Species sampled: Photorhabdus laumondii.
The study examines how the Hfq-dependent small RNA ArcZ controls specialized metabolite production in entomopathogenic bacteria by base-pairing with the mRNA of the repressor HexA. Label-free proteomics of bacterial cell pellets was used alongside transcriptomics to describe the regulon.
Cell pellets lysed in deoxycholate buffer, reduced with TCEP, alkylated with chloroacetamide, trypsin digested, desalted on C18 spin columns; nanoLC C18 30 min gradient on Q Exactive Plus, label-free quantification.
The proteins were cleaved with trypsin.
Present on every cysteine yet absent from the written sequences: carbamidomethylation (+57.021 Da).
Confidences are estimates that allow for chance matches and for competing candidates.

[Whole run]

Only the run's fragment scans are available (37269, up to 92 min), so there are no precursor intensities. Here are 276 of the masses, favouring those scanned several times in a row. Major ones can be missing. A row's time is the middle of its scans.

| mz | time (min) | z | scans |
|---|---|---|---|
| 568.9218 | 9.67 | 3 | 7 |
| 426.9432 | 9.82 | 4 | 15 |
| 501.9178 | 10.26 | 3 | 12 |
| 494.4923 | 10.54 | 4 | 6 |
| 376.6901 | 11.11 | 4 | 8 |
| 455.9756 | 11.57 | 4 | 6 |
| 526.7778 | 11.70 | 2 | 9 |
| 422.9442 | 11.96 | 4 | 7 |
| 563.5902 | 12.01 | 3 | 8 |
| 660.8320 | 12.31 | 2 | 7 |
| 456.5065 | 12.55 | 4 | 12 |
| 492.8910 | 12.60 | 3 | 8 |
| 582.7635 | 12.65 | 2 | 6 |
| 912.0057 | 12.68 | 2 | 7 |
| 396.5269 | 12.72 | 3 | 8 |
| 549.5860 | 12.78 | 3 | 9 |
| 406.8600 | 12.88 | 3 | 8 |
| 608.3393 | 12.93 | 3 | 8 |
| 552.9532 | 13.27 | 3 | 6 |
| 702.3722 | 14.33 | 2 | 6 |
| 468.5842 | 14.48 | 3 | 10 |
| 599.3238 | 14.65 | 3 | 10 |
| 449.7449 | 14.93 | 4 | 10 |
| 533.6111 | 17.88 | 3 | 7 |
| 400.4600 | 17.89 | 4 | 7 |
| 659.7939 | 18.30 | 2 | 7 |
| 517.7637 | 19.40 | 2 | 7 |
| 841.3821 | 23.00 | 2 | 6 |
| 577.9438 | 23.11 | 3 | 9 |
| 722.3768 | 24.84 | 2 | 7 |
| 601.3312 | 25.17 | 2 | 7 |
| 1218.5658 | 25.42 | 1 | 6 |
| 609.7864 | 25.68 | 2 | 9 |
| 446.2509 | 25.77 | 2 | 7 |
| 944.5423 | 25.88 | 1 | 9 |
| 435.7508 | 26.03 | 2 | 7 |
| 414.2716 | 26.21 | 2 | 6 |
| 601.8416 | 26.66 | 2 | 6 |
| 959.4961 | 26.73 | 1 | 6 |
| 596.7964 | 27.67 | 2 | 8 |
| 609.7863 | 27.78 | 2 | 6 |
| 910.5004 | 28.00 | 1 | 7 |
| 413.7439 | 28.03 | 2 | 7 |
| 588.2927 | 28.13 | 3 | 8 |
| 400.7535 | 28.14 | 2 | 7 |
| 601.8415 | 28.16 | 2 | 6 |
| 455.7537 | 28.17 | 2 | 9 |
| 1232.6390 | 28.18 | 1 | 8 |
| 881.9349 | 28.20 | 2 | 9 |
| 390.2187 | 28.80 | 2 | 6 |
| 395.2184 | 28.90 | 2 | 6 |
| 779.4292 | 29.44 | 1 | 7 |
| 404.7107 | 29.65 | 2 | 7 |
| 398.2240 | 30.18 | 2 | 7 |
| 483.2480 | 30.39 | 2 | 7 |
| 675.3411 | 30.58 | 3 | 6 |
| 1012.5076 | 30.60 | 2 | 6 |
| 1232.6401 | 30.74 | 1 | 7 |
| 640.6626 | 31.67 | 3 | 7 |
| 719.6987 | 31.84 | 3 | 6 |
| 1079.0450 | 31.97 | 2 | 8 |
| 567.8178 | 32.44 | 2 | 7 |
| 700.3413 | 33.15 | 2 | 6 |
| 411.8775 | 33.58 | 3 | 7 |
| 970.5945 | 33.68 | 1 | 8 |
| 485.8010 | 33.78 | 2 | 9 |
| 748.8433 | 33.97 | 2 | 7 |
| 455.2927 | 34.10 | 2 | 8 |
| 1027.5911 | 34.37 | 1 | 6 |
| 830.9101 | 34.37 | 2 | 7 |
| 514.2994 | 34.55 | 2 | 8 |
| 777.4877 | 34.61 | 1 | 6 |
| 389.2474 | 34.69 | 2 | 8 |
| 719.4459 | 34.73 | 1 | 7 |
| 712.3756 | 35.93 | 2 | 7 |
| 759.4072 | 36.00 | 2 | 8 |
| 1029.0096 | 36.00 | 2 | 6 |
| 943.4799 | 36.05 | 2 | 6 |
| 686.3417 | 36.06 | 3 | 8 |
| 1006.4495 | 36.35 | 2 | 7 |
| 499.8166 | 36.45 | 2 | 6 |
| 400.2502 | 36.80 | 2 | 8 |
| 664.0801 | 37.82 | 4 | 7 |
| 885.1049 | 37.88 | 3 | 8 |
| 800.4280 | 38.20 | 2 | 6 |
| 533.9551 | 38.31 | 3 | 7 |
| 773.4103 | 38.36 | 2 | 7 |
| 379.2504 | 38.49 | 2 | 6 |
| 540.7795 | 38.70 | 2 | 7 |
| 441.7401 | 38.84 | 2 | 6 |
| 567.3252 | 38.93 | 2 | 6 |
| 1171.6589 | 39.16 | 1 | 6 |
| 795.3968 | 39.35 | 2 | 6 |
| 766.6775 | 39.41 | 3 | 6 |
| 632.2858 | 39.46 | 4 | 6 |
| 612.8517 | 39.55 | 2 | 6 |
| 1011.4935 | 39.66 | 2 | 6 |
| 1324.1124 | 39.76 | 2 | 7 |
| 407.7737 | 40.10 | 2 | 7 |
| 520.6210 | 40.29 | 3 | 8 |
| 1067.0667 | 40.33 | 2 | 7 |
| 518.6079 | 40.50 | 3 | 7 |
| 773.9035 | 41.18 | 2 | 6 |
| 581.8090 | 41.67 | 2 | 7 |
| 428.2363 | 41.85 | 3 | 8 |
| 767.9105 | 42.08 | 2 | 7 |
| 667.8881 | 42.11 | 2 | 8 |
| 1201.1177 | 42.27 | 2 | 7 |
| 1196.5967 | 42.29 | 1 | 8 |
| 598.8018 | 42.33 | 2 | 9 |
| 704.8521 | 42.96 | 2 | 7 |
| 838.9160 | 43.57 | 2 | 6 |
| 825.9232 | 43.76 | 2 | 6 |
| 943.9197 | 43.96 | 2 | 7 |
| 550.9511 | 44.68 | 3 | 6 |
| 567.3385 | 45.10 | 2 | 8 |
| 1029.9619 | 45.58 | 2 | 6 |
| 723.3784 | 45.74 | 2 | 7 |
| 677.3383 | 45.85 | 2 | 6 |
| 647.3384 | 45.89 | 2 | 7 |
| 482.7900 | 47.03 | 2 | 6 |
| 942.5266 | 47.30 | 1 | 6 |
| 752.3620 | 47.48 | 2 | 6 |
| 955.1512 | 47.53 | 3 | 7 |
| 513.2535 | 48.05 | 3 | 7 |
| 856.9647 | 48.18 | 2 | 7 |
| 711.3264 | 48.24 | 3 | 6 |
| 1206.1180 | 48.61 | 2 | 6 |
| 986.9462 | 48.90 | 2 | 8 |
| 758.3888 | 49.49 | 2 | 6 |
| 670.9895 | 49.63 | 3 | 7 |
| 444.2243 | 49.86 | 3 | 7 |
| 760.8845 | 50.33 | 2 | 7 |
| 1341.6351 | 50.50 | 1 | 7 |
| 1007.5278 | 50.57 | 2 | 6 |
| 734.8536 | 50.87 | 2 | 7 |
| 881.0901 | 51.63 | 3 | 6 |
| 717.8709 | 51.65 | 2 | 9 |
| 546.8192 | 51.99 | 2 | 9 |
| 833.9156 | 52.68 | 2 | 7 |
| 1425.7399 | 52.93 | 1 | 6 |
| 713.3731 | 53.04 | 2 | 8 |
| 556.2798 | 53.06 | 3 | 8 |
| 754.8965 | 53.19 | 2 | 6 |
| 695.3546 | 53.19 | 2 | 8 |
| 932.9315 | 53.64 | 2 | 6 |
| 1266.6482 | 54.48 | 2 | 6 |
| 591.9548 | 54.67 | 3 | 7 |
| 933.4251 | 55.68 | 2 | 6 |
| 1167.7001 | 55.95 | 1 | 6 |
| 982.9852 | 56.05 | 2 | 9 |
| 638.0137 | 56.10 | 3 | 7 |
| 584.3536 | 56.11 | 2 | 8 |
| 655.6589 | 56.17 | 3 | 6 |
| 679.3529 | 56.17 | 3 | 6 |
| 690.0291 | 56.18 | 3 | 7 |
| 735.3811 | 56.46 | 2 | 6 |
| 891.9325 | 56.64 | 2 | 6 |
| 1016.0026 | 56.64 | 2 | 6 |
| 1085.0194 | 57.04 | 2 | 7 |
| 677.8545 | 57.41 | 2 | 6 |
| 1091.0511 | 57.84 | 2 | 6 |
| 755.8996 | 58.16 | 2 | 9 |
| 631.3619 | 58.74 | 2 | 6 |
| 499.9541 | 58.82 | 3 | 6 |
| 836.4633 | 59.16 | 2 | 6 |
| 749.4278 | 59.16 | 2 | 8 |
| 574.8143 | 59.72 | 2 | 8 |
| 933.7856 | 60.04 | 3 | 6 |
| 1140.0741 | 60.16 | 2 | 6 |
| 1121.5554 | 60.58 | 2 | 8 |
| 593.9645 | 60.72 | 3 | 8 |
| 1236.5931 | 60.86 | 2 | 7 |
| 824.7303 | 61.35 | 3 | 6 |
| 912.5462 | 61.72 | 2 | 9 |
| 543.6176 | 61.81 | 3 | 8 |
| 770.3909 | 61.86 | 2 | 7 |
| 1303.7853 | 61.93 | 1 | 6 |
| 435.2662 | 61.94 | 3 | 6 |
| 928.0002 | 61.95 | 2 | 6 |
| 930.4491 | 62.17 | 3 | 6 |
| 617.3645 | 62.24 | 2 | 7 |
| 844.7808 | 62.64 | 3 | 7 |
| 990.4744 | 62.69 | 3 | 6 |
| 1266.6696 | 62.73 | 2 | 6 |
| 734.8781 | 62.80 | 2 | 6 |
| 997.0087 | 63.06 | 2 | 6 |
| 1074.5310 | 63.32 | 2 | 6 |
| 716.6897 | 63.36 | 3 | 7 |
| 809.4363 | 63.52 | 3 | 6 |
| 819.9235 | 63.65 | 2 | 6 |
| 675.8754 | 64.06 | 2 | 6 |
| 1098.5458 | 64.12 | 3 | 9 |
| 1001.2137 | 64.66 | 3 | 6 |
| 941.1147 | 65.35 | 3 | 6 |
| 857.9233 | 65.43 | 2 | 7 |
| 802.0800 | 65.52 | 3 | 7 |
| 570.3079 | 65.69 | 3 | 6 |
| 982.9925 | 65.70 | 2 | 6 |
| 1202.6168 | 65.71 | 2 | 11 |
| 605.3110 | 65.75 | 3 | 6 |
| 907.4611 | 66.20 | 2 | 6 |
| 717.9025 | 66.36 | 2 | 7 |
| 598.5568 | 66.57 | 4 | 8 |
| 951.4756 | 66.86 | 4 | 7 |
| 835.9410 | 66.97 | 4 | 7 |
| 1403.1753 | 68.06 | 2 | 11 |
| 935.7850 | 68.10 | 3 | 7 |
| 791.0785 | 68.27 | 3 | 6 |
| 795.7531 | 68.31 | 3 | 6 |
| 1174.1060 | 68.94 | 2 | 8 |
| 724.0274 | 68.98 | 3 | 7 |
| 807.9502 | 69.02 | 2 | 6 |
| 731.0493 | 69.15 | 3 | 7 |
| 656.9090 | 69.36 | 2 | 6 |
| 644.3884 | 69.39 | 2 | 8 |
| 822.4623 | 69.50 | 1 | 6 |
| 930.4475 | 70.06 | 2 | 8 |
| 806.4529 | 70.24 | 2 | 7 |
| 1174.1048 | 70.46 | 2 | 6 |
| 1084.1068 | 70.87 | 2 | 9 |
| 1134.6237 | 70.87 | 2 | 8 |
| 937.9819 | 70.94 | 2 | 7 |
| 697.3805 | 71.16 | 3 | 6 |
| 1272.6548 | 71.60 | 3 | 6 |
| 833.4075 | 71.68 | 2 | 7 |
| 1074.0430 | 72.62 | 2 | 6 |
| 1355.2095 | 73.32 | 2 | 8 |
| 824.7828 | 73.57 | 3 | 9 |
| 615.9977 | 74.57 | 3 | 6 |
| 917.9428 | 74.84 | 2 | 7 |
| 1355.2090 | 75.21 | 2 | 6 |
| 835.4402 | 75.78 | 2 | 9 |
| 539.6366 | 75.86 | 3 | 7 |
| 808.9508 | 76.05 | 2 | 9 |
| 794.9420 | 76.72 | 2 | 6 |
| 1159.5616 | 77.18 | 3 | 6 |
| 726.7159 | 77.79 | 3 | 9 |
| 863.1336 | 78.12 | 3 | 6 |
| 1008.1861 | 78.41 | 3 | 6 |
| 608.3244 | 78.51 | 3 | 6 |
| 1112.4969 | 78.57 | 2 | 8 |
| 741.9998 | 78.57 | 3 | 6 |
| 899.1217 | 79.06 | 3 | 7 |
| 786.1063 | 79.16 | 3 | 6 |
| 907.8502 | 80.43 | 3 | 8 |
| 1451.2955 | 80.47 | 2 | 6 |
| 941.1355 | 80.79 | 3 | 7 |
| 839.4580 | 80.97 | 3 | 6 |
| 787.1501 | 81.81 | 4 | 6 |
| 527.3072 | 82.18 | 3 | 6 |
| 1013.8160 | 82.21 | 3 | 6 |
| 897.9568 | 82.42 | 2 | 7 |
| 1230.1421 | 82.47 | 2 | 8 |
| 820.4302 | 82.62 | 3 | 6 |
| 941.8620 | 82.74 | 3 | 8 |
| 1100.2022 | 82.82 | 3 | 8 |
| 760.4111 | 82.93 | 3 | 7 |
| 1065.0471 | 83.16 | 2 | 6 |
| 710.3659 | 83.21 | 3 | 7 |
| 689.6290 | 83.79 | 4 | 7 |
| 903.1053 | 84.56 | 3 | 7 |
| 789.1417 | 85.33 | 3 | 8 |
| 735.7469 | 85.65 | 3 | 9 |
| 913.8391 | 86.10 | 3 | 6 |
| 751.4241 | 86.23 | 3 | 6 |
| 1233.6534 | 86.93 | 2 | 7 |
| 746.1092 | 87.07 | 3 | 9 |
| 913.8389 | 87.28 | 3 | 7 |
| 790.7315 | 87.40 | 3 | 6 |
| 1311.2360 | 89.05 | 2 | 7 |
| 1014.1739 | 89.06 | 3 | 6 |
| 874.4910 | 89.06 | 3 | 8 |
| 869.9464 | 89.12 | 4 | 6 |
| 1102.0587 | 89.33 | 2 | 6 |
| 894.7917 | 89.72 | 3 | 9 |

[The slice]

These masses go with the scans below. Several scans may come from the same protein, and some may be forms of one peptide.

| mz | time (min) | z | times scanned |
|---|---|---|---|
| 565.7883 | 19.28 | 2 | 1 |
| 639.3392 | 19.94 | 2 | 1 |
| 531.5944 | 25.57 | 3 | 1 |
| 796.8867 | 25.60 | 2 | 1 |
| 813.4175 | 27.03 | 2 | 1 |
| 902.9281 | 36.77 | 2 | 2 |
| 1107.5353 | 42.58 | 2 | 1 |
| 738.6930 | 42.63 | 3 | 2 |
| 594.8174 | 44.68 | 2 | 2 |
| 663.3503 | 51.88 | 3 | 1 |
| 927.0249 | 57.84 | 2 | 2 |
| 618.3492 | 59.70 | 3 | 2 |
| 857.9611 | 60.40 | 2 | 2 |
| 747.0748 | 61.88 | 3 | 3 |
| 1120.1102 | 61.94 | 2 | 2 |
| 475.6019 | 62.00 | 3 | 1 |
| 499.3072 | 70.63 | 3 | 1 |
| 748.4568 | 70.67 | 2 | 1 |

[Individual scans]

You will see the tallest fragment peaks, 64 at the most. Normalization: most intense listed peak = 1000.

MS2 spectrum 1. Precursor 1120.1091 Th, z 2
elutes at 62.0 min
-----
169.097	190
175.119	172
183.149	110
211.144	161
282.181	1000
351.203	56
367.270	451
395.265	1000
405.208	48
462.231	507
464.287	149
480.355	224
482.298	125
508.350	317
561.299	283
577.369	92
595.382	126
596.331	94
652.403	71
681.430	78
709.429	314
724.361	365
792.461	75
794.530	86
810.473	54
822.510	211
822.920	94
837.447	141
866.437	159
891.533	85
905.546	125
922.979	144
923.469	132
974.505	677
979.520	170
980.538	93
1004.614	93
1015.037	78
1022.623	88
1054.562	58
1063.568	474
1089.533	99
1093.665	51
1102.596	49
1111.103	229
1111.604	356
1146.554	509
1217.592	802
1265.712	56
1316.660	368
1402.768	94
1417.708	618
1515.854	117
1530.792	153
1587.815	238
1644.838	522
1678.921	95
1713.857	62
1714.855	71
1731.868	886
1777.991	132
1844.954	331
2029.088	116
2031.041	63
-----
Sequence: IPALLSGGLTVAGDHLYVGTER (0.99)
Source protein: Outer membrane protein assembly factor BamB (bamB, A0A6L9JJL6)
Fragment ions: y1 at 175.119, y3 at 405.208, y4 at 462.231, y5 at 561.299, y6 at 724.361, y7 at 837.447, y8 at 974.505, y9 at 1089.533, y10 at 1146.554, y11 at 1217.592, y12 at 1316.660, y13 at 1417.708, y14 at 1530.792, y15 at 1587.815, y16 at 1644.838, y16^2 at 822.920, y17 at 1731.868, y17^2 at 866.437, y18 at 1844.954, y18^2 at 922.979, y19^2 at 979.520, y20 at 2029.088, y20^2 at 1015.037, y21^2 at 1063.568, b2 at 211.144, b3 at 282.181, b4 at 395.265, b5 at 508.350, b6 at 595.382, b7 at 652.403, b8 at 709.429, b9 at 822.510, b11 at 1022.623, b12 at 1093.665, b14 at 1265.712, b15 at 1402.768, b16 at 1515.854, b17 at 1678.921, b18 at 1777.991, y17-18 at 1713.857, y17-17 at 1714.855, y21-18^2 at 1054.562, b6-18 at 577.369, b10-18 at 905.546, b11-18 at 1004.614, a2 at 183.149, a4 at 367.270, a5 at 480.355, a8 at 681.430, p-18^2 at 1111.103, p-17^2 at 1111.604, internal PA at 169.097, internal PALLS at 482.298, y18^2 13C at 923.469

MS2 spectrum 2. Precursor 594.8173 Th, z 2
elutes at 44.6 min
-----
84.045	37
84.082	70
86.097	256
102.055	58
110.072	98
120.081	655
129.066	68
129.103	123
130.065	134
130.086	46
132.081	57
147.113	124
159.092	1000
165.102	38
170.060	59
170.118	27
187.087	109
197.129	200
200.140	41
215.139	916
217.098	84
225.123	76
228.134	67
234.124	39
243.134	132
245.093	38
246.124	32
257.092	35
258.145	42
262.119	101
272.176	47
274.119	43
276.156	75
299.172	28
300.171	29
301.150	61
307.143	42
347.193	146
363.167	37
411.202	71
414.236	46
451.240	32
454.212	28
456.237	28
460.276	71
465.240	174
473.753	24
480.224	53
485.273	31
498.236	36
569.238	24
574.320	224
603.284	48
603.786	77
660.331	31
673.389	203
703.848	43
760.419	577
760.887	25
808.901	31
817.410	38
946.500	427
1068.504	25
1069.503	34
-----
Sequence: EIWSVNLAEK (0.99)
Source protein: Outer membrane protein assembly factor BamB (bamB, A0A6L9JJL6)
Fragment ions: y1 at 147.113, y2 at 276.156, y3 at 347.193, y4 at 460.276, y5 at 574.320, y6 at 673.389, y7 at 760.419, y8 at 946.500, y8^2 at 473.753, b2 at 243.134, y1-18 at 129.103, y1-17 at 130.086, y2-18 at 258.145, y8-17^2 at 465.240, b2-18 at 225.123, b3-18 at 411.202, b4-18 at 498.236, a1 at 102.055, a2 at 215.139, internal NL-28 at 200.140, internal NL at 228.134, internal WS-28 at 246.124, internal IW-28 at 272.176, internal WS at 274.119, internal NLA at 299.172, internal IW at 300.171, internal SVN at 301.150, internal SVNL at 414.236, E-18 immonium at 84.045, K-17 immonium at 84.082, L/I immonium at 86.097, W immonium at 159.092

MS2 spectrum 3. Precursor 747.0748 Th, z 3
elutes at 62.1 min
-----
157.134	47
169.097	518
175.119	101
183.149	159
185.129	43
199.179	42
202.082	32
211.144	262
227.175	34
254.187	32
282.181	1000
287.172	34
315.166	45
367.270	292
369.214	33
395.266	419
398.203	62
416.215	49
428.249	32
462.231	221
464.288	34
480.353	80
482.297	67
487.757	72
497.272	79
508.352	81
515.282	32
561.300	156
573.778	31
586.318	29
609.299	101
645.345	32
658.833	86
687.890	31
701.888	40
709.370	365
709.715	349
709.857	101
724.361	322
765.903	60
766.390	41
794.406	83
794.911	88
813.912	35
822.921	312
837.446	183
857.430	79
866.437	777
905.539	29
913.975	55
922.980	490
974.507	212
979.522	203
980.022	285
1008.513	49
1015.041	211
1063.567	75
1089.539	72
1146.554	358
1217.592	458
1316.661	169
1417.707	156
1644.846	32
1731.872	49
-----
The same neutral mass as scan 1, at another charge and at about the same time. Shared peaks include that scan's y16, y16^2, y17, y17^2, y18^2, y19^2, y20^2 and y21^2.
Sequence: IPALLSGGLTVAGDHLYVGTER (0.99)
Source protein: Outer membrane protein assembly factor BamB (bamB, A0A6L9JJL6)
Fragment ions: y1 at 175.119, y4 at 462.231, y5 at 561.300, y6 at 724.361, y7 at 837.446, y8 at 974.507, y8^2 at 487.757, y9 at 1089.539, y10 at 1146.554, y10^2 at 573.778, y11 at 1217.592, y11^2 at 609.299, y12 at 1316.661, y12^2 at 658.833, y13 at 1417.707, y14^2 at 765.903, y15^2 at 794.406, y16 at 1644.846, y16^2 at 822.921, y17 at 1731.872, y17^2 at 866.437, y18^2 at 922.980, y19^2 at 979.522, y20^2 at 1015.041, y21^2 at 1063.567, y21^3 at 709.370, b2 at 211.144, b3 at 282.181, b4 at 395.266, b5 at 508.352, b15^2 at 701.888, y16-18^2 at 813.912, y17-18^2 at 857.430, y18-18^2 at 913.975, b10-18 at 905.539, a2 at 183.149, a3 at 254.187, a4 at 367.270, a5 at 480.353, internal AL-28 at 157.134, internal PA at 169.097, internal AL at 185.129, internal LL-28 at 199.179, internal SGG at 202.082, internal LL at 227.175, internal LSGG at 315.166, internal PALLS at 482.297, y21^3 13C at 709.715, y15^2 13C at 794.911, y19^2 13C at 980.022

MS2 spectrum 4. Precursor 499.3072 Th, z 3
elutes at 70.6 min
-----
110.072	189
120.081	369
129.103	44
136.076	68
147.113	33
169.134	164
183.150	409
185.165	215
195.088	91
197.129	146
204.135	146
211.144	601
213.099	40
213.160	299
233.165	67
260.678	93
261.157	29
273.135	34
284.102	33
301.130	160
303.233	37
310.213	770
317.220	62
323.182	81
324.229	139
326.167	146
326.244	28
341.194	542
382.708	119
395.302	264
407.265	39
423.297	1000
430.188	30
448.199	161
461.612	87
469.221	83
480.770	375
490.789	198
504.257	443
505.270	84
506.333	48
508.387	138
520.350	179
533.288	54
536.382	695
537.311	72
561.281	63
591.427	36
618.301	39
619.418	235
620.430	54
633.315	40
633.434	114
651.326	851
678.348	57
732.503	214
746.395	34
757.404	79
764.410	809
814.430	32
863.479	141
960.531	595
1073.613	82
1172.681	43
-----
Sequence: LPLVIPVLFYHGK (0.98)
Source protein: ISNCY-like element ISPlu15 family transposase (GPY51_04960, A0A6L9JGL3)
Fragment ions: y1 at 147.113, y2 at 204.135, y3 at 341.194, y4 at 504.257, y5 at 651.326, y5^2 at 326.167, y6 at 764.410, y6^2 at 382.708, y7 at 863.479, y8 at 960.531, y8^2 at 480.770, y9 at 1073.613, y9^2 at 537.311, y10 at 1172.681, y12^3 at 461.612, b2 at 211.144, b3 at 324.229, b4 at 423.297, b5 at 536.382, b6 at 633.434, b7 at 732.503, y1-18 at 129.103, y3-18 at 323.182, a2 at 183.150, a4 at 395.302, a5 at 508.387, internal PV-28 at 169.134, internal LV-28 at 185.165, internal HG at 195.088, internal PV at 197.129, internal LV at 213.160, internal LF-28 at 233.165, internal LF at 261.157, internal YH-28 at 273.135, internal YH at 301.130, internal PLV at 310.213, internal LVI at 326.244, internal FYH at 448.199, internal PLVIP at 520.350, internal LFYH at 561.281, internal PLVIPV at 619.418, internal PVLFYH at 757.404, H immonium at 110.072, F immonium at 120.081, Y immonium at 136.076, internal PLVIPV 13C at 620.430

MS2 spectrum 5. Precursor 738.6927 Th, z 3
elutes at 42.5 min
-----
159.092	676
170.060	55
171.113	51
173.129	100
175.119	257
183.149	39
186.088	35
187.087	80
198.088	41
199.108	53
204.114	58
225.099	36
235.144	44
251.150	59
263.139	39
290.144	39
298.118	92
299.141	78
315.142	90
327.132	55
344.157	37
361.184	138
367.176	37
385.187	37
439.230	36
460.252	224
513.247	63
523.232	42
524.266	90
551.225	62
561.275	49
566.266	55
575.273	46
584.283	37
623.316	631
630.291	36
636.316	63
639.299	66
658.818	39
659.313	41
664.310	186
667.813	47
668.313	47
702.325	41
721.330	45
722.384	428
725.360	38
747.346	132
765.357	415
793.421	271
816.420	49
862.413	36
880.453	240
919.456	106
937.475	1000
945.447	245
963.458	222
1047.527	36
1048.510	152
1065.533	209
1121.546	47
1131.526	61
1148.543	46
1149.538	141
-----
Sequence: YYSHLTPTWQGSAVYVADR (0.99)
Source protein: Outer membrane protein assembly factor BamB (bamB, A0A6L9JJL6)
Fragment ions: y1 at 175.119, y2 at 290.144, y3 at 361.184, y4 at 460.252, y5 at 623.316, y6 at 722.384, y7 at 793.421, y8 at 880.453, y9 at 937.475, y10 at 1065.533, y13^2 at 725.360, b2 at 327.132, b4 at 551.225, b5 at 664.310, b6 at 765.357, b7 at 862.413, b8 at 963.458, b9 at 1149.538, b9^2 at 575.273, b10^2 at 639.299, b11^2 at 667.813, y3-17 at 344.157, y9-18 at 919.456, y10-18 at 1047.527, y10-17 at 1048.510, y10-18^2 at 524.266, b6-18 at 747.346, b8-18 at 945.447, b9-18 at 1131.526, b9-18^2 at 566.266, b10-18^2 at 630.291, b12-18^2 at 702.325, a2 at 299.141, a4 at 523.232, a5 at 636.316, a9 at 1121.546, internal AV at 171.113, internal QG at 186.088, internal TP at 199.108, internal SH at 225.099, internal VY-28 at 235.144, internal HL at 251.150, internal VY at 263.139, internal WQ at 315.142, internal PTW-18 at 367.176, internal PTW at 385.187, internal SHLT at 439.230, internal PTWQ at 513.247, W immonium at 159.092, b11^2 13C at 668.313

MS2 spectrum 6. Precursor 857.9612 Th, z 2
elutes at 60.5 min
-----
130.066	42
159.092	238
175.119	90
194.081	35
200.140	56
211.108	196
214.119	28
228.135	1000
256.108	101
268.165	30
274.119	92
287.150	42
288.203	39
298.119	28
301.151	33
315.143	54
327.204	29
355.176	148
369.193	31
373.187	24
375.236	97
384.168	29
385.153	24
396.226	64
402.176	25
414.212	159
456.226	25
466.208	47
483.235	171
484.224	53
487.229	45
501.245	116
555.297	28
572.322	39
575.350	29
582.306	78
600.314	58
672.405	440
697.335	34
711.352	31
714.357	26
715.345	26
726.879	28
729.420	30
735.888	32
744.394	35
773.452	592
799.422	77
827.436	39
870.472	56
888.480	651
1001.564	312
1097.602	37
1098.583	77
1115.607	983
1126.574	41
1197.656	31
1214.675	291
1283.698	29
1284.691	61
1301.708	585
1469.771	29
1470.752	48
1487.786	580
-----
Sequence: VQWSVNLDTPSLSLR (0.99)
Source protein: Outer membrane protein assembly factor BamB (bamB, A0A6L9JJL6)
Fragment ions: y1 at 175.119, y2 at 288.203, y3 at 375.236, y5 at 575.350, y6 at 672.405, y7 at 773.452, y8 at 888.480, y9 at 1001.564, y10 at 1115.607, y11 at 1214.675, y12 at 1301.708, y13 at 1487.786, y13^2 at 744.394, b2 at 228.135, b3 at 414.212, b4 at 501.245, b5 at 600.314, b6 at 714.357, b7 at 827.436, y8-18 at 870.472, y10-18 at 1097.602, y10-17 at 1098.583, y11-17 at 1197.656, y12-18 at 1283.698, y12-17 at 1284.691, y13-18 at 1469.771, y13-17 at 1470.752, y13-17^2 at 735.888, y14-18^2 at 799.422, b2-17 at 211.108, b4-18 at 483.235, b4-17 at 484.224, b5-18 at 582.306, b6-17 at 697.335, a2 at 200.140, a5 at 572.322, internal VN at 214.119, internal WS-18 at 256.108, internal WS at 274.119, internal QW-28 at 287.150, internal SVN at 301.151, internal QW at 315.143, internal VNL at 327.204, internal WSV-18 at 355.176, internal WSV at 373.187, internal QWS-18 at 384.168, internal QWS at 402.176, internal WSVN at 487.229, W immonium at 159.092

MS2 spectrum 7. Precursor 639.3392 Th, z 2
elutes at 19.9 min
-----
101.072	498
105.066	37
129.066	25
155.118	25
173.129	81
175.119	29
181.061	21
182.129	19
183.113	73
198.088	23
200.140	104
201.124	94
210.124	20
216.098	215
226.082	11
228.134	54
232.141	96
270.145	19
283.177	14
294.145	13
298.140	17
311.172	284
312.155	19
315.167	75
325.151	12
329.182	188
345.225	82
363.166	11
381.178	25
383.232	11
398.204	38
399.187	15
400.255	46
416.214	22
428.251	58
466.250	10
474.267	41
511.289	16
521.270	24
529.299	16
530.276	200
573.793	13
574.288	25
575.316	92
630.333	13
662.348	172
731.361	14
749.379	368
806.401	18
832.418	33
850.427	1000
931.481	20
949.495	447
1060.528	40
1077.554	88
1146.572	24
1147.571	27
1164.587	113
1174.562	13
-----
Sequence: ISQVTSSTEIGR (0.99)
Source protein: Outer membrane protein assembly factor BamB (bamB, A0A6L9JJL6)
Fragment ions: y1 at 175.119, y2 at 232.141, y3 at 345.225, y4 at 474.267, y5 at 575.316, y6 at 662.348, y7 at 749.379, y8 at 850.427, y9 at 949.495, y10 at 1077.554, y11 at 1164.587, b2 at 201.124, b3 at 329.182, b4 at 428.251, b5 at 529.299, y8-18 at 832.418, y9-18 at 931.481, y9-18^2 at 466.250, y10-17 at 1060.528, y10-18^2 at 530.276, y11-18 at 1146.572, y11-18^2 at 573.793, y11-17^2 at 574.288, b2-18 at 183.113, b3-18 at 311.172, b3-17 at 312.155, b5-18 at 511.289, a2 at 173.129, a4 at 400.255, p-18^2 at 630.333, internal SQ-18 at 198.088, internal QV-28 at 200.140, internal SQ at 216.098, internal QV at 228.134, internal SQV at 315.167, internal SQVT at 416.214, Q immonium at 101.072, y11-18 13C at 1147.571

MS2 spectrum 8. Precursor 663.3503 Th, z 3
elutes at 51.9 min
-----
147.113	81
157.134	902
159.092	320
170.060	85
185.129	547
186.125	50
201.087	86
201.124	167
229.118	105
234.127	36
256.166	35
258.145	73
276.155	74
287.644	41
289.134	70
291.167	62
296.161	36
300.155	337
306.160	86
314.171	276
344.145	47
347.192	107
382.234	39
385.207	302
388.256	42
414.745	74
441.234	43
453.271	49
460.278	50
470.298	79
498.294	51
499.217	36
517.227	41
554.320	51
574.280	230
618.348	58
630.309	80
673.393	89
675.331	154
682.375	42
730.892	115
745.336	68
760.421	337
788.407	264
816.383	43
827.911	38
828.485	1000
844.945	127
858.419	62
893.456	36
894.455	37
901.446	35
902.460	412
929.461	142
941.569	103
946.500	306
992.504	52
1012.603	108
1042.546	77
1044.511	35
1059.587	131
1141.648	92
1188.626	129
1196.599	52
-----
Compared with scan 2, the neutral mass is about 799.41 Da heavier. The peaks in common include scan 2's y1, y2, y3, y4, y6, y7 and y8. Moved by the same mass: that scan's b2 to 1042.546 (b10 here).
Sequence: ALDIDSGKEIWSVNLAEK (0.99)
Source protein: Outer membrane protein assembly factor BamB (bamB, A0A6L9JJL6)
Fragment ions: y1 at 147.113, y2 at 276.155, y3 at 347.192, y4 at 460.278, y6 at 673.393, y7 at 760.421, y8 at 946.500, y9 at 1059.587, y10 at 1188.626, y13^2 at 730.892, y14^2 at 788.407, y15^2 at 844.945, y16^2 at 902.460, b2 at 185.129, b3 at 300.155, b9 at 929.461, b10 at 1042.546, y2-18 at 258.145, y16-18^2 at 893.456, a2 at 157.134, internal GK at 186.125, internal AE at 201.087, internal LD-28 at 201.124, internal LD at 229.118, internal DID at 344.145, W immonium at 159.092
Looks chimeric with: ALEALPLTELQK (2+, m/z 663.39): b3 at 314.171, b4 at 385.207, y3 at 388.256, b5 at 498.294, y5 at 618.348, y7 at 828.485, y8 at 941.569, y9 at 1012.603, y10 at 1141.648

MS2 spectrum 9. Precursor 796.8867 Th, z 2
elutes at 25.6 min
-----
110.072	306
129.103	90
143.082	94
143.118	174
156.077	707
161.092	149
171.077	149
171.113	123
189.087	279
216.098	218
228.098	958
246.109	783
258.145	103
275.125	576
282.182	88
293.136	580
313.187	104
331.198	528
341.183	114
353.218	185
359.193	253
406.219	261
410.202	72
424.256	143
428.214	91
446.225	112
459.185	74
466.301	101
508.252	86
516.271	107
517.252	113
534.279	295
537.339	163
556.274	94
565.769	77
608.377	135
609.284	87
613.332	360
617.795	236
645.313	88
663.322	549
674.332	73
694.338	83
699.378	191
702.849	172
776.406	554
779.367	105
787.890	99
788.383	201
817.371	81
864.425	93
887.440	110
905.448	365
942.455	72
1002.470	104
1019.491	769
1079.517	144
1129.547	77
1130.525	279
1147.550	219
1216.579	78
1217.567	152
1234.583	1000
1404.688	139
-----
Sequence: STGLSQNELEQIHH (0.99)
Source protein: ISNCY-like element ISPlu15 family transposase (GPY51_04960, A0A6L9JGL3)
Fragment ions: y1 at 156.077, y2 at 293.136, y3 at 406.219, y4 at 534.279, y5 at 663.322, y6 at 776.406, y7 at 905.448, y8 at 1019.491, y9 at 1147.550, y10 at 1234.583, y10^2 at 617.795, y11^2 at 674.332, y12 at 1404.688, y12^2 at 702.849, b2 at 189.087, b3 at 246.109, b4 at 359.193, b5 at 446.225, b8 at 817.371, y2-18 at 275.125, y4-18 at 516.271, y4-17 at 517.252, y5-18 at 645.313, y7-18 at 887.440, y8-17 at 1002.470, y9-18 at 1129.547, y9-17 at 1130.525, y9-17^2 at 565.769, y10-18 at 1216.579, y10-17 at 1217.567, y10-17^2 at 609.284, y12-17^2 at 694.338, b2-18 at 171.077, b3-18 at 228.098, b4-18 at 341.183, b5-18 at 428.214, b6-18 at 556.274, a2 at 161.092, a4 at 331.198, p-18^2 at 787.890, internal GL-28 at 143.118, internal GL at 171.113, internal SQ at 216.098, internal GLS at 258.145, internal SQNE at 459.185, internal EQIH at 508.252, H immonium at 110.072

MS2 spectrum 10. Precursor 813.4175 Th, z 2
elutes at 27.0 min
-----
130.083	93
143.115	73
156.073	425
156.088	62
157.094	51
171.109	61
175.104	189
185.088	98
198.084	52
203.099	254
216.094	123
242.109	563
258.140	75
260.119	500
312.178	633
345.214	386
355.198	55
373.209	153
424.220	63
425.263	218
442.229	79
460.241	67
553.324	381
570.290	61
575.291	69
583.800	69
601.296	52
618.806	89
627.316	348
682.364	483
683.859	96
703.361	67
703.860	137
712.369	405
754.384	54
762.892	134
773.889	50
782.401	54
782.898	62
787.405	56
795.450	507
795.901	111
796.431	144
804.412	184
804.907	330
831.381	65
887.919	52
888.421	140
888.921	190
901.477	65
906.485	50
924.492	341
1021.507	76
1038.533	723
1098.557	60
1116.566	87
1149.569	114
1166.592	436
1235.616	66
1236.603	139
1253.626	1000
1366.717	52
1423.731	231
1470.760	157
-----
Sequence: TTGLSQNELEQIRH (0.99)
Source protein: a variant or close relative of ISNCY-like element ISPlu15 family transposase (GPY51_04960, A0A6L9JGL3)
Fragment ions: y2 at 312.178, y3 at 425.263, y4 at 553.324, y5 at 682.364, y6 at 795.450, y7 at 924.492, y8 at 1038.533, y9 at 1166.592, y9^2 at 583.800, y10 at 1253.626, y10^2 at 627.316, y11 at 1366.717, y11^2 at 683.859, y12 at 1423.731, y12^2 at 712.369, y13^2 at 762.892, b4 at 373.209, b5 at 460.241, b8 at 831.381, b13 at 1470.760, y7-18 at 906.485, y8-17 at 1021.507, y9-17 at 1149.569, y9-17^2 at 575.291, y10-18 at 1235.616, y10-17 at 1236.603, y10-17^2 at 618.806, y12-18^2 at 703.361, y12-17^2 at 703.860, y13-17^2 at 754.384, b4-18 at 355.198, b5-18 at 442.229, b6-18 at 570.290, a4 at 345.214, p-18^2 at 804.412, p-17^2 at 804.907, internal GL-28 at 143.115, internal GL at 171.109, internal SQ-18 at 198.084, internal SQ at 216.094, internal GLS at 258.140

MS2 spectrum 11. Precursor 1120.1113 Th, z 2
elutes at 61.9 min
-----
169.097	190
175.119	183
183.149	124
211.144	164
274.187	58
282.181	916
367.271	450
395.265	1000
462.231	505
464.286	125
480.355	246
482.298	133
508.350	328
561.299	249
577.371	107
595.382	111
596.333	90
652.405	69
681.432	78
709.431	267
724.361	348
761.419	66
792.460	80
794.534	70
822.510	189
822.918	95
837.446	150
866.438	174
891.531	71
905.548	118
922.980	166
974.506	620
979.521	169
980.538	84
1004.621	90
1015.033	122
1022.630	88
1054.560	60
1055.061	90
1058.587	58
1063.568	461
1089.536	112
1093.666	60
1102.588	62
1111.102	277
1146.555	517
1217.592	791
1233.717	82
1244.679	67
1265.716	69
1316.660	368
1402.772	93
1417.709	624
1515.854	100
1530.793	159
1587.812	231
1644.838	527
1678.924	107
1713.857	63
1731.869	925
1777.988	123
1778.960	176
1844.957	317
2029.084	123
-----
Same precursor as scan 1 and at about the same time. The peaks in common include that scan's y17, y17^2, y18, y18^2, y19^2, y20, y20^2 and y21^2.
Sequence: IPALLSGGLTVAGDHLYVGTER (0.99)
Source protein: Outer membrane protein assembly factor BamB (bamB, A0A6L9JJL6)
Fragment ions: y1 at 175.119, y4 at 462.231, y5 at 561.299, y6 at 724.361, y7 at 837.446, y8 at 974.506, y9 at 1089.536, y10 at 1146.555, y11 at 1217.592, y12 at 1316.660, y13 at 1417.709, y14 at 1530.793, y15 at 1587.812, y16 at 1644.838, y16^2 at 822.918, y17 at 1731.869, y17^2 at 866.438, y18 at 1844.957, y18^2 at 922.980, y19^2 at 979.521, y20 at 2029.084, y20^2 at 1015.033, y21^2 at 1063.568, b2 at 211.144, b3 at 282.181, b4 at 395.265, b5 at 508.350, b6 at 595.382, b7 at 652.405, b8 at 709.431, b9 at 822.510, b11 at 1022.630, b12 at 1093.666, b14 at 1265.716, b15 at 1402.772, b16 at 1515.854, b17 at 1678.924, b18 at 1777.988, y17-18 at 1713.857, y21-18^2 at 1054.560, y21-17^2 at 1055.061, b6-18 at 577.371, b10-18 at 905.548, b11-18 at 1004.621, a2 at 183.149, a4 at 367.271, a5 at 480.355, a8 at 681.432, p-18^2 at 1111.102, internal PA at 169.097, internal PALLS at 482.298

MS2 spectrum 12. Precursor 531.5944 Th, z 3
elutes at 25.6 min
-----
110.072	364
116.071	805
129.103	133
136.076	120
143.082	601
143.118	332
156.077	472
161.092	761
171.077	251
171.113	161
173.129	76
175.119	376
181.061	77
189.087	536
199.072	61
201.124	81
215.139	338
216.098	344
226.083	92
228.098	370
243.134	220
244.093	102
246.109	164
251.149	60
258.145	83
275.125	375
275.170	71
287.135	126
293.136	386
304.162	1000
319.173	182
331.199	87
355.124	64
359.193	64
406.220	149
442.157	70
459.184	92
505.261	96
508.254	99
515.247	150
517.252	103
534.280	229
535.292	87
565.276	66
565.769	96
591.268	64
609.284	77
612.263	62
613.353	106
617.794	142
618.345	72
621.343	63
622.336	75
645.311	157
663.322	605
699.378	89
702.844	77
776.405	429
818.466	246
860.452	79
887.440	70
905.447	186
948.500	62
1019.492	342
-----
Same neutral mass as scan 9, in a different charge state and at about the same time. Shared peaks include that scan's y3, y4, y5, y6, y7, y8, y10^2 and y12^2.
Sequence: STGLSQNELEQIHH (0.99)
Source protein: ISNCY-like element ISPlu15 family transposase (GPY51_04960, A0A6L9JGL3)
Fragment ions: y1 at 156.077, y2 at 293.136, y3 at 406.220, y4 at 534.280, y5 at 663.322, y6 at 776.405, y7 at 905.447, y8 at 1019.492, y10^2 at 617.794, y12^2 at 702.844, b2 at 189.087, b3 at 246.109, b4 at 359.193, y2-18 at 275.125, y4-17 at 517.252, y5-18 at 645.311, y7-18 at 887.440, y9-18^2 at 565.276, y9-17^2 at 565.769, y10-17^2 at 609.284, b2-18 at 171.077, b3-18 at 228.098, a2 at 161.092, a4 at 331.199, internal GL-28 at 143.118, internal GL at 171.113, internal LS-28 at 173.129, internal LS at 201.124, internal EL-28 at 215.139, internal SQ at 216.098, internal NE-18 at 226.083, internal EL at 243.134, internal NE at 244.093, internal IH at 251.149, internal GLS at 258.145, internal SQNE at 459.184, internal EQIH at 508.254, H immonium at 110.072, y4 13C at 535.292

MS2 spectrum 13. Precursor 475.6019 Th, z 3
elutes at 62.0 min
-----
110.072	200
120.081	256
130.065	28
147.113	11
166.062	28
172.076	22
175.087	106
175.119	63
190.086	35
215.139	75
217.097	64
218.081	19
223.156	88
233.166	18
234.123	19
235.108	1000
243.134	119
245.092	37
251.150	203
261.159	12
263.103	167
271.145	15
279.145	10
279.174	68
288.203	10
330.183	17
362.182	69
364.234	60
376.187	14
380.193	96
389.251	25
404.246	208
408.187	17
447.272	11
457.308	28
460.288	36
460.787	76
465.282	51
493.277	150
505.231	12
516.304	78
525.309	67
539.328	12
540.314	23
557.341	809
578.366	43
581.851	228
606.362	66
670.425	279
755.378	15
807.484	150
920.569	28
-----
Sequence: DFLEIHLPATLR (0.99)
Source protein: ISNCY-like element ISPlu15 family transposase (GPY51_04960, A0A6L9JGL3)
Fragment ions: y1 at 175.119, y2 at 288.203, y3 at 389.251, y4 at 460.288, y5 at 557.341, y5^2 at 279.174, y6 at 670.425, y7 at 807.484, y7^2 at 404.246, y8 at 920.569, y8^2 at 460.787, y9^2 at 525.309, y10^2 at 581.851, b2 at 263.103, b3 at 376.187, b4 at 505.231, b6 at 755.378, y5-18 at 539.328, y5-17 at 540.314, y9-18^2 at 516.304, b2-18 at 245.092, a2 at 235.108, internal TL at 215.139, internal IH-28 at 223.156, internal FL-28 at 233.166, internal LE at 243.134, internal IH at 251.150, internal FL at 261.159, internal EIH-18 at 362.182, internal IHL at 364.234, internal EIH at 380.193, internal LEIH at 493.277, H immonium at 110.072, F immonium at 120.081

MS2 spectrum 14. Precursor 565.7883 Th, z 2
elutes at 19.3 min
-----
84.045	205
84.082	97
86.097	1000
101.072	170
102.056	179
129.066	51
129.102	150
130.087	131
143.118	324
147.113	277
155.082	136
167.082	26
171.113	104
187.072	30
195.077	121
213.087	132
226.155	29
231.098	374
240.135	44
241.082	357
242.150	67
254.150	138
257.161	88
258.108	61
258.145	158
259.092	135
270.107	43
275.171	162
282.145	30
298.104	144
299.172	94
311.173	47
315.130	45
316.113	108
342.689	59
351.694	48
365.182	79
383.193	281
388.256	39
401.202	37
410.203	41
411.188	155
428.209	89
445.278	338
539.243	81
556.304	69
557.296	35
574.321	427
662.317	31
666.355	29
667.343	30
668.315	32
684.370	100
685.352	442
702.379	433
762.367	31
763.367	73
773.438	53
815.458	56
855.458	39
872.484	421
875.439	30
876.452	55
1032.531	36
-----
Sequence: EEGLQEGLQK (0.99)
Source protein: ISNCY-like element ISPlu15 family transposase (GPY51_04960, A0A6L9JGL3)
Fragment ions: y1 at 147.113, y2 at 275.171, y3 at 388.256, y4 at 445.278, y5 at 574.321, y6 at 702.379, y6^2 at 351.694, y7 at 815.458, y8 at 872.484, b2 at 259.092, b3 at 316.113, y1-18 at 129.102, y1-17 at 130.087, y2-18 at 257.161, y2-17 at 258.145, y5-18 at 556.304, y6-18 at 684.370, y6-17 at 685.352, y6-18^2 at 342.689, y8-17 at 855.458, b2-18 at 241.082, b3-18 at 298.104, b4-18 at 411.188, b5-18 at 539.243, a1 at 102.056, a2 at 231.098, internal GL-28 at 143.118, internal GL at 171.113, internal EG at 187.072, internal LQ at 242.150, internal QE at 258.108, internal GLQ at 299.172, internal QEG at 315.130, internal EGLQ at 428.209, E-18 immonium at 84.045, K-17 immonium at 84.082, L/I immonium at 86.097, Q immonium at 101.072

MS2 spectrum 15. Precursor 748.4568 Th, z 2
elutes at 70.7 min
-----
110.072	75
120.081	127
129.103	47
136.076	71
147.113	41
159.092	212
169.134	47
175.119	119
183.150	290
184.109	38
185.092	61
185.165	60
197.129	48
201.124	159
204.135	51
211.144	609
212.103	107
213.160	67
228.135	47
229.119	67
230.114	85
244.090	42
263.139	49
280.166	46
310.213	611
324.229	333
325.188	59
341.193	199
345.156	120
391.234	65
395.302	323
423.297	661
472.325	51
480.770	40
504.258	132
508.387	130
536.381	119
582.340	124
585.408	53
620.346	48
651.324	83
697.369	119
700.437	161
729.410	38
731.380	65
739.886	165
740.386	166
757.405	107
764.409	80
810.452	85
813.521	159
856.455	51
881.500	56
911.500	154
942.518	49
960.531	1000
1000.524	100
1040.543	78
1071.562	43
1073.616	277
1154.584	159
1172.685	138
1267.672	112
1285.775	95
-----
Same neutral mass as scan 4, in a different charge state and at about the same time. The peaks in common include scan 4's y3, y4, y5, y6, y8, y8^2, y9 and y10.
Sequence: LPLVIPVLFYHGK (0.99)
Source protein: ISNCY-like element ISPlu15 family transposase (GPY51_04960, A0A6L9JGL3)
Fragment ions: y1 at 147.113, y2 at 204.135, y3 at 341.193, y4 at 504.258, y5 at 651.324, y6 at 764.409, y8 at 960.531, y8^2 at 480.770, y9 at 1073.616, y10 at 1172.685, y11 at 1285.775, b2 at 211.144, b3 at 324.229, b4 at 423.297, b5 at 536.381, y1-18 at 129.103, a2 at 183.150, a4 at 395.302, a5 at 508.387, internal PV-28 at 169.134, internal LV-28 at 185.165, internal PV at 197.129, internal LV at 213.160, internal PLV at 310.213, internal PVLFY at 620.346, internal PVLFYH at 757.405, H immonium at 110.072, F immonium at 120.081, Y immonium at 136.076

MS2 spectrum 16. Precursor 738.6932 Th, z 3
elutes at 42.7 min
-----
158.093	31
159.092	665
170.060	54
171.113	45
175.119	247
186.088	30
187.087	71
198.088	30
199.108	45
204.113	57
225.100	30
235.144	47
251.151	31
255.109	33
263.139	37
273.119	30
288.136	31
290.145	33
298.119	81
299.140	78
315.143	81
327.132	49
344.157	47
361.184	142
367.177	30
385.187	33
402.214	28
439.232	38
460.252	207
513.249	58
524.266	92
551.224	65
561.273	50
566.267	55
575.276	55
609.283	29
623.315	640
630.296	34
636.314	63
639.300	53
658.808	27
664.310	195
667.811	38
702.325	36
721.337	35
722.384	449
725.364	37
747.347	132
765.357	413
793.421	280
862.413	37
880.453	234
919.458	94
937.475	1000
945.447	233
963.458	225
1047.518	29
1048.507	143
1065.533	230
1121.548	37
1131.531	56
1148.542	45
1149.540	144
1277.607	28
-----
The same precursor as scan 5 and at about the same time. Shared peaks include that scan's y4, y5, y6, y7, y8, y9, y10 and y13^2.
Sequence: YYSHLTPTWQGSAVYVADR (0.99)
Source protein: Outer membrane protein assembly factor BamB (bamB, A0A6L9JJL6)
Fragment ions: y1 at 175.119, y2 at 290.145, y3 at 361.184, y4 at 460.252, y5 at 623.315, y6 at 722.384, y7 at 793.421, y8 at 880.453, y9 at 937.475, y10 at 1065.533, y13^2 at 725.364, b2 at 327.132, b4 at 551.224, b5 at 664.310, b6 at 765.357, b7 at 862.413, b8 at 963.458, b9 at 1149.540, b9^2 at 575.276, b10 at 1277.607, b10^2 at 639.300, b11^2 at 667.811, y1-17 at 158.093, y2-17 at 273.119, y3-17 at 344.157, y9-18 at 919.458, y10-18 at 1047.518, y10-17 at 1048.507, y10-18^2 at 524.266, b6-18 at 747.347, b8-18 at 945.447, b9-18 at 1131.531, b9-18^2 at 566.267, b10-18^2 at 630.296, b11-18^2 at 658.808, b12-18^2 at 702.325, a2 at 299.140, a5 at 636.314, a9 at 1121.548, internal AV at 171.113, internal QG at 186.088, internal TP at 199.108, internal SH at 225.100, internal VY-28 at 235.144, internal HL at 251.151, internal VY at 263.139, internal TW at 288.136, internal WQ at 315.143, internal PTW-18 at 367.177, internal PTW at 385.187, internal SHLT at 439.232, internal PTWQ at 513.249, W immonium at 159.092

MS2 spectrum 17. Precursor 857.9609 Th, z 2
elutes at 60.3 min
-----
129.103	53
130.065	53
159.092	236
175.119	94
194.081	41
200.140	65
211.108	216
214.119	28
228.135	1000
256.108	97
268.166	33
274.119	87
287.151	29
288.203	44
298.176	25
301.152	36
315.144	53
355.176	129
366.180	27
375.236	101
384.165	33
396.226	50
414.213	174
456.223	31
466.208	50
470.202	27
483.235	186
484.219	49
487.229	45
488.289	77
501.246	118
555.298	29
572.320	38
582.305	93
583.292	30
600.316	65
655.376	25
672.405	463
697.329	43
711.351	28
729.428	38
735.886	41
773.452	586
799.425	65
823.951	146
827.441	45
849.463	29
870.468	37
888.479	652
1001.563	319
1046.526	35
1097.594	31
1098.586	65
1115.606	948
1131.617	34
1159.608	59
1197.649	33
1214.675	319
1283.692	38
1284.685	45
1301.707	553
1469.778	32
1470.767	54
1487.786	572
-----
The same precursor as scan 6 and at about the same time. Recurring here: scan 6's y6, y7, y8, y9, y10, y11, y12 and y13.
Sequence: VQWSVNLDTPSLSLR (0.99)
Source protein: Outer membrane protein assembly factor BamB (bamB, A0A6L9JJL6)
Fragment ions: y1 at 175.119, y2 at 288.203, y3 at 375.236, y6 at 672.405, y7 at 773.452, y8 at 888.479, y9 at 1001.563, y10 at 1115.606, y11 at 1214.675, y12 at 1301.707, y13 at 1487.786, b2 at 228.135, b3 at 414.213, b4 at 501.246, b5 at 600.316, b7 at 827.441, y6-17 at 655.376, y8-18 at 870.468, y10-18 at 1097.594, y10-17 at 1098.586, y11-17 at 1197.649, y12-18 at 1283.692, y12-17 at 1284.685, y13-18 at 1469.778, y13-17 at 1470.767, y13-17^2 at 735.886, y14-18^2 at 799.425, b2-17 at 211.108, b4-18 at 483.235, b4-17 at 484.219, b5-18 at 582.305, b5-17 at 583.292, b6-17 at 697.329, a2 at 200.140, a5 at 572.320, internal VN at 214.119, internal WS-18 at 256.108, internal WS at 274.119, internal QW-28 at 287.151, internal PSL at 298.176, internal SVN at 301.152, internal QW at 315.144, internal WSVN at 487.229, W immonium at 159.092

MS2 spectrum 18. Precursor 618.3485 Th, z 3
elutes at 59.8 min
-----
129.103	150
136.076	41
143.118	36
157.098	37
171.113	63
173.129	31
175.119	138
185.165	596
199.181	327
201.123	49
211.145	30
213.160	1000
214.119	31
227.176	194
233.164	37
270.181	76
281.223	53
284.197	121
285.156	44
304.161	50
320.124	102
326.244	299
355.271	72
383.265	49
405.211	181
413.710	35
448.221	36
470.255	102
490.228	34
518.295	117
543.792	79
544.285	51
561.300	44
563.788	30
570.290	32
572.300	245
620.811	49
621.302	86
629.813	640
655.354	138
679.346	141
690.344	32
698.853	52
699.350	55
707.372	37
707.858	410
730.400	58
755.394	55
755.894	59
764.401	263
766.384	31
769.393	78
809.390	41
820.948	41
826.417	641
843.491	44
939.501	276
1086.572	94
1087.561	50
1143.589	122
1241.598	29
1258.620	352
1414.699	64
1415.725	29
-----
Sequence: VNAVLISQGQLIWQQR (0.90)
Source protein: Outer membrane protein assembly factor BamB (bamB, A0A6L9JJL6)
Fragment ions: y1 at 175.119, y5 at 730.400, y6 at 843.491, b2 at 214.119, b3 at 285.156
Looks chimeric with: VLILGVNGFIGNHLTER (3+, m/z 618.02): b2 at 213.160, y2 at 304.161, b3 at 326.244, y3 at 405.211, y4 at 518.295, y5 at 655.354, y6 at 769.393, y7 at 826.417, y8 at 939.501, y9 at 1086.572, y10 at 1143.589

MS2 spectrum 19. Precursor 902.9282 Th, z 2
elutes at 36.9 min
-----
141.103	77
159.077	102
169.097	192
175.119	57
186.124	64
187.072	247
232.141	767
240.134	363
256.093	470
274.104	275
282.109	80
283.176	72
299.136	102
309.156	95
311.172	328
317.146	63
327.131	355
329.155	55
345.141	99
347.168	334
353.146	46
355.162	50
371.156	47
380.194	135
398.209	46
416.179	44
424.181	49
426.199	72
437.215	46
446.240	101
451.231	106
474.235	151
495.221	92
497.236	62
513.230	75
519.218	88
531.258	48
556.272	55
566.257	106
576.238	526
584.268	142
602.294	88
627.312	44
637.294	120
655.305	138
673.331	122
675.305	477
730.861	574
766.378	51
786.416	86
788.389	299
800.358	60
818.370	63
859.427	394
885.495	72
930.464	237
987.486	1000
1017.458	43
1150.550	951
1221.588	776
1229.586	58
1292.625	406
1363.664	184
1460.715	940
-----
Sequence: GESAPAAAYGAAIVGGDN(deam)GR (0.99)
Source protein: Outer membrane protein assembly factor BamB (bamB, A0A6L9JJL6)
Fragment ions: y1 at 175.119, y2 at 232.141, y3 at 347.168, y5 at 519.218, y6 at 576.238, y7 at 675.305, y8 at 788.389, y9 at 859.427, y10 at 930.464, y11 at 987.486, y12 at 1150.550, y13 at 1221.588, y14 at 1292.625, y15 at 1363.664, y16 at 1460.715, y16^2 at 730.861, y17^2 at 766.378, b2 at 187.072, b3 at 274.104, b4 at 345.141, b6 at 513.230, b7 at 584.268, b8 at 655.305, b9 at 818.370, b12 at 1017.458, y3-18 at 329.155, y13-18^2 at 602.294, y15-18^2 at 673.331, b3-18 at 256.093, b4-18 at 327.131, b5-18 at 424.181, b6-18 at 495.221, b7-18 at 566.257, b8-18 at 637.294, b9-18 at 800.358, a2 at 159.077, a4 at 317.146, a7 at 556.272, a8 at 627.312, internal AP-28 at 141.103, internal AP at 169.097, internal APA at 240.134, internal APAA at 311.172, internal PAAAY at 474.235, internal PAAAYG at 531.258

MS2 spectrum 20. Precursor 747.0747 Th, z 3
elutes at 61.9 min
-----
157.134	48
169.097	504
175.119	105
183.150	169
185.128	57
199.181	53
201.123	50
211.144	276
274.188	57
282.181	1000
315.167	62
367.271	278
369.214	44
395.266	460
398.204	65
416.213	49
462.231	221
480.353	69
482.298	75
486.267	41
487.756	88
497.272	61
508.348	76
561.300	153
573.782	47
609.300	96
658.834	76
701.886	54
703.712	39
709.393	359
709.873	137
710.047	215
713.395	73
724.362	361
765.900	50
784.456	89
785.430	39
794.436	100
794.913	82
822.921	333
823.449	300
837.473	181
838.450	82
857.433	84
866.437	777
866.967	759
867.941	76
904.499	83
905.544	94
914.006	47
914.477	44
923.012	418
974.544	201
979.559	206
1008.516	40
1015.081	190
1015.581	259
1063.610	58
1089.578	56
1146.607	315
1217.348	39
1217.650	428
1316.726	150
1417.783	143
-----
The same precursor as scan 3 and at about the same time. Recurring here: that scan's y6, y8^2, y10^2, y11^2, y12^2, y14^2, y16^2 and y17^2.
Sequence: IPALLSGGLTVAGDHLYVGTER (0.99)
Source protein: Outer membrane protein assembly factor BamB (bamB, A0A6L9JJL6)
Fragment ions: y1 at 175.119, y4 at 462.231, y5 at 561.300, y6 at 724.362, y8^2 at 487.756, y10^2 at 573.782, y11^2 at 609.300, y12^2 at 658.834, y14^2 at 765.900, y16^2 at 822.921, y17^2 at 866.437, b2 at 211.144, b3 at 282.181, b4 at 395.266, b5 at 508.348, b15^2 at 701.886, y17-18^2 at 857.433, b10-18 at 905.544, a2 at 183.150, a4 at 367.271, a5 at 480.353, internal AL-28 at 157.134, internal PA at 169.097, internal AL at 185.128, internal LS at 201.123, internal LSGG at 315.167, internal PALLS at 482.298

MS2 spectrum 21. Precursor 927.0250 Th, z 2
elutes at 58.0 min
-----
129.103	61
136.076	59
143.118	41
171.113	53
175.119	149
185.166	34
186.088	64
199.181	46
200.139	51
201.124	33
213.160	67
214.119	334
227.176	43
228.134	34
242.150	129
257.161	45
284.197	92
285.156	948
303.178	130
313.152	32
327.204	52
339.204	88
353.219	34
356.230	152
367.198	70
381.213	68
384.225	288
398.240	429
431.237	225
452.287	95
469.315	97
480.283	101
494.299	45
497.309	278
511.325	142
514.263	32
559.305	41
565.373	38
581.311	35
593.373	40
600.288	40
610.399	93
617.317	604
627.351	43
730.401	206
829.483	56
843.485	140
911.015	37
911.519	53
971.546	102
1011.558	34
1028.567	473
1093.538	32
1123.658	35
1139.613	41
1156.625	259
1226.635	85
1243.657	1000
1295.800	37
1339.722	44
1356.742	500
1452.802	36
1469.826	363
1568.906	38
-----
The same neutral mass as scan 18, in a different charge state, but 2 min earlier. Shared peaks include scan 18's b2, b3, y1, y5 and y6.
Sequence: VNAVLISQGQLIWQQR (0.99)
Source protein: Outer membrane protein assembly factor BamB (bamB, A0A6L9JJL6)
Fragment ions: y1 at 175.119, y2 at 303.178, y3 at 431.237, y4 at 617.317, y5 at 730.401, y6 at 843.485, y7 at 971.546, y8 at 1028.567, y9 at 1156.625, y10 at 1243.657, y11 at 1356.742, y12 at 1469.826, y13 at 1568.906, b2 at 214.119, b3 at 285.156, b4 at 384.225, b5 at 497.309, b6 at 610.399, b11 at 1123.658, y4-17 at 600.288, y10-17 at 1226.635, y11-17 at 1339.722, y12-17 at 1452.802, b4-17 at 367.198, b5-17 at 480.283, a3 at 257.161, a4 at 356.230, a5 at 469.315, internal AV-28 at 143.118, internal AV at 171.113, internal VL-28 at 185.166, internal NA at 186.088, internal LI-28 at 199.181, internal IS at 201.124, internal VL at 213.160, internal LI at 227.176, internal QL at 242.150, internal AVL at 284.197, internal NAVL at 398.240

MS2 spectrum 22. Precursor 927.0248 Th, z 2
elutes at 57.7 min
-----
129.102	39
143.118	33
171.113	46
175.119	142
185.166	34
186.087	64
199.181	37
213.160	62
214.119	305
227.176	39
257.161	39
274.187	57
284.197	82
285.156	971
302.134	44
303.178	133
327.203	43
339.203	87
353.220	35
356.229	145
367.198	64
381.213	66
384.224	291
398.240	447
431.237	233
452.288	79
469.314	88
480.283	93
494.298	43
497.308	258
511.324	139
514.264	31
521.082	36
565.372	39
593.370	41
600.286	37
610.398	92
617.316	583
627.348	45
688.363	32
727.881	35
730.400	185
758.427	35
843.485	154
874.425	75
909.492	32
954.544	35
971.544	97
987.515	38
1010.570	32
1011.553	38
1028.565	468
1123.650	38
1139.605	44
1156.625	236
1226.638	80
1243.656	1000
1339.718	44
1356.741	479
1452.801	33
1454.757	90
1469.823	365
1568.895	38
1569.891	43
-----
The same precursor as scan 21 and at about the same time. Recurring here: scan 21's y6, y7, y8, y9, y10, y11, y12 and y13.
Sequence: VNAVLISQGQLIWQQR (0.99)
Source protein: Outer membrane protein assembly factor BamB (bamB, A0A6L9JJL6)
Fragment ions: y1 at 175.119, y2 at 303.178, y3 at 431.237, y4 at 617.316, y5 at 730.400, y6 at 843.485, y7 at 971.544, y8 at 1028.565, y9 at 1156.625, y10 at 1243.656, y11 at 1356.741, y12 at 1469.823, y13 at 1568.895, b2 at 214.119, b3 at 285.156, b4 at 384.224, b5 at 497.308, b6 at 610.398, b10 at 1010.570, b11 at 1123.650, y4-17 at 600.286, y9-17 at 1139.605, y10-17 at 1226.638, y11-17 at 1339.718, y12-17 at 1452.801, b4-17 at 367.198, b5-17 at 480.283, b6-17 at 593.370, a3 at 257.161, a4 at 356.229, a5 at 469.314, internal AV-28 at 143.118, internal AV at 171.113, internal VL-28 at 185.166, internal NA at 186.087, internal LI-28 at 199.181, internal VL at 213.160, internal LI at 227.176, internal AVL at 284.197, internal NAVL at 398.240, y13 13C at 1569.891

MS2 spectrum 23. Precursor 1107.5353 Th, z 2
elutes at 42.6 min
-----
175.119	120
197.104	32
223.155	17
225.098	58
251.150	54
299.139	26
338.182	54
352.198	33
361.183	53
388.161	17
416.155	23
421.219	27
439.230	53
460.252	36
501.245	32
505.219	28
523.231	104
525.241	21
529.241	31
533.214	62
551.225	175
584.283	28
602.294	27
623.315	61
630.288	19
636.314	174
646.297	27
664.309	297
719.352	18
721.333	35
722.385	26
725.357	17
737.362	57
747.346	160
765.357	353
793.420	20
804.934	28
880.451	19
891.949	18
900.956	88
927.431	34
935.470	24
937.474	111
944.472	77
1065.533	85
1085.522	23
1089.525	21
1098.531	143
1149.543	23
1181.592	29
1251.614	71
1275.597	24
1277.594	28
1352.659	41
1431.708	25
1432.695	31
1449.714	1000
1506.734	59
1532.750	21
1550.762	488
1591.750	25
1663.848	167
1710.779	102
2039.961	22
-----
The same neutral mass as scan 5, in a different charge state and at about the same time. Shared peaks include that scan's y4, y5, y6, y7, y8, y9, y10 and y13^2.
Sequence: YYSHLTPTWQGSAVYVADR (0.99)
Source protein: Outer membrane protein assembly factor BamB (bamB, A0A6L9JJL6)
Fragment ions: y1 at 175.119, y3 at 361.183, y4 at 460.252, y5 at 623.315, y6 at 722.385, y7 at 793.420, y8 at 880.451, y9 at 937.474, y10 at 1065.533, y11 at 1251.614, y12 at 1352.659, y13 at 1449.714, y13^2 at 725.357, y14 at 1550.762, y15 at 1663.848, y16^2 at 900.956, y17^2 at 944.472, b4 at 551.225, b5 at 664.309, b6 at 765.357, b9 at 1149.543, b10 at 1277.594, b14 at 1591.750, b18 at 2039.961, y13-18 at 1431.708, y13-17 at 1432.695, y14-18 at 1532.750, y16-18^2 at 891.949, y17-18^2 at 935.470, b4-18 at 533.214, b5-18 at 646.297, b6-18 at 747.346, a2 at 299.139, a4 at 523.231, a5 at 636.314, a6 at 737.362, p-18^2 at 1098.531, internal SH-28 at 197.104, internal HL-28 at 223.155, internal SH at 225.098, internal HL at 251.150, internal SHL at 338.182, internal HLT at 352.198, internal YSH at 388.161, internal SHLT at 439.230, internal YSHL at 501.245

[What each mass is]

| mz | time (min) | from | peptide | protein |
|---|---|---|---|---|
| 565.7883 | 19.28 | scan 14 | EEGLQEGLQK | ISNCY-like element ISPlu15 family transposase (A0A6L9JGL3) |
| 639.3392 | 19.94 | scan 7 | ISQVTSSTEIGR | bamB |
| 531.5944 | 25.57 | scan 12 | STGLSQNELEQIHH | ISNCY-like element ISPlu15 family transposase (A0A6L9JGL3) |
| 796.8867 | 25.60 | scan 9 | STGLSQNELEQIHH | ISNCY-like element ISPlu15 family transposase (A0A6L9JGL3) |
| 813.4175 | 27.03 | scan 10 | TTGLSQNELEQIRH | a variant or close relative of ISNCY-like element ISPlu15 family transposase (A0A6L9JGL3) |
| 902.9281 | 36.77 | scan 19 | GESAPAAAYGAAIVGGDN(deam)GR | bamB |
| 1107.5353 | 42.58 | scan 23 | YYSHLTPTWQGSAVYVADR | bamB |
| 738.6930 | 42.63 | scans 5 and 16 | YYSHLTPTWQGSAVYVADR | bamB |
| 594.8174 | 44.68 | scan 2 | EIWSVNLAEK | bamB |
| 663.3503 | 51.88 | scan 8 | ALDIDSGKEIWSVNLAEK | bamB |
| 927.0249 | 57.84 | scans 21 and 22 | VNAVLISQGQLIWQQR | bamB |
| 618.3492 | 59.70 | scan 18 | VNAVLISQGQLIWQQR | bamB |
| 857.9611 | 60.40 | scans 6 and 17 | VQWSVNLDTPSLSLR | bamB |
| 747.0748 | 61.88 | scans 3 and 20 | IPALLSGGLTVAGDHLYVGTER | bamB |
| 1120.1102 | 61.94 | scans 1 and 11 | IPALLSGGLTVAGDHLYVGTER | bamB |
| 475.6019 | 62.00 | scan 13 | DFLEIHLPATLR | ISNCY-like element ISPlu15 family transposase (A0A6L9JGL3) |
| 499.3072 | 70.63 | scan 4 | LPLVIPVLFYHGK | ISNCY-like element ISPlu15 family transposase (A0A6L9JGL3) |
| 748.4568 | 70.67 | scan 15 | LPLVIPVLFYHGK | ISNCY-like element ISPlu15 family transposase (A0A6L9JGL3) |

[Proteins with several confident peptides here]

- Scans 1, 2, 3, 5, 6, 7, 8, 11, 16, 17, 18, 19, 20, 21, 22 and 23: 8 peptides of Outer membrane protein assembly factor BamB (bamB, A0A6L9JJL6). These scans cover residues 56-74, 80-97, 105-126 and 179-241 of its 390 residues.
- Scans 4, 9, 10, 12, 13, 14 and 15: 5 peptides of ISNCY-like element ISPlu15 family transposase (GPY51_04960, A0A6L9JGL3) or of its close relatives.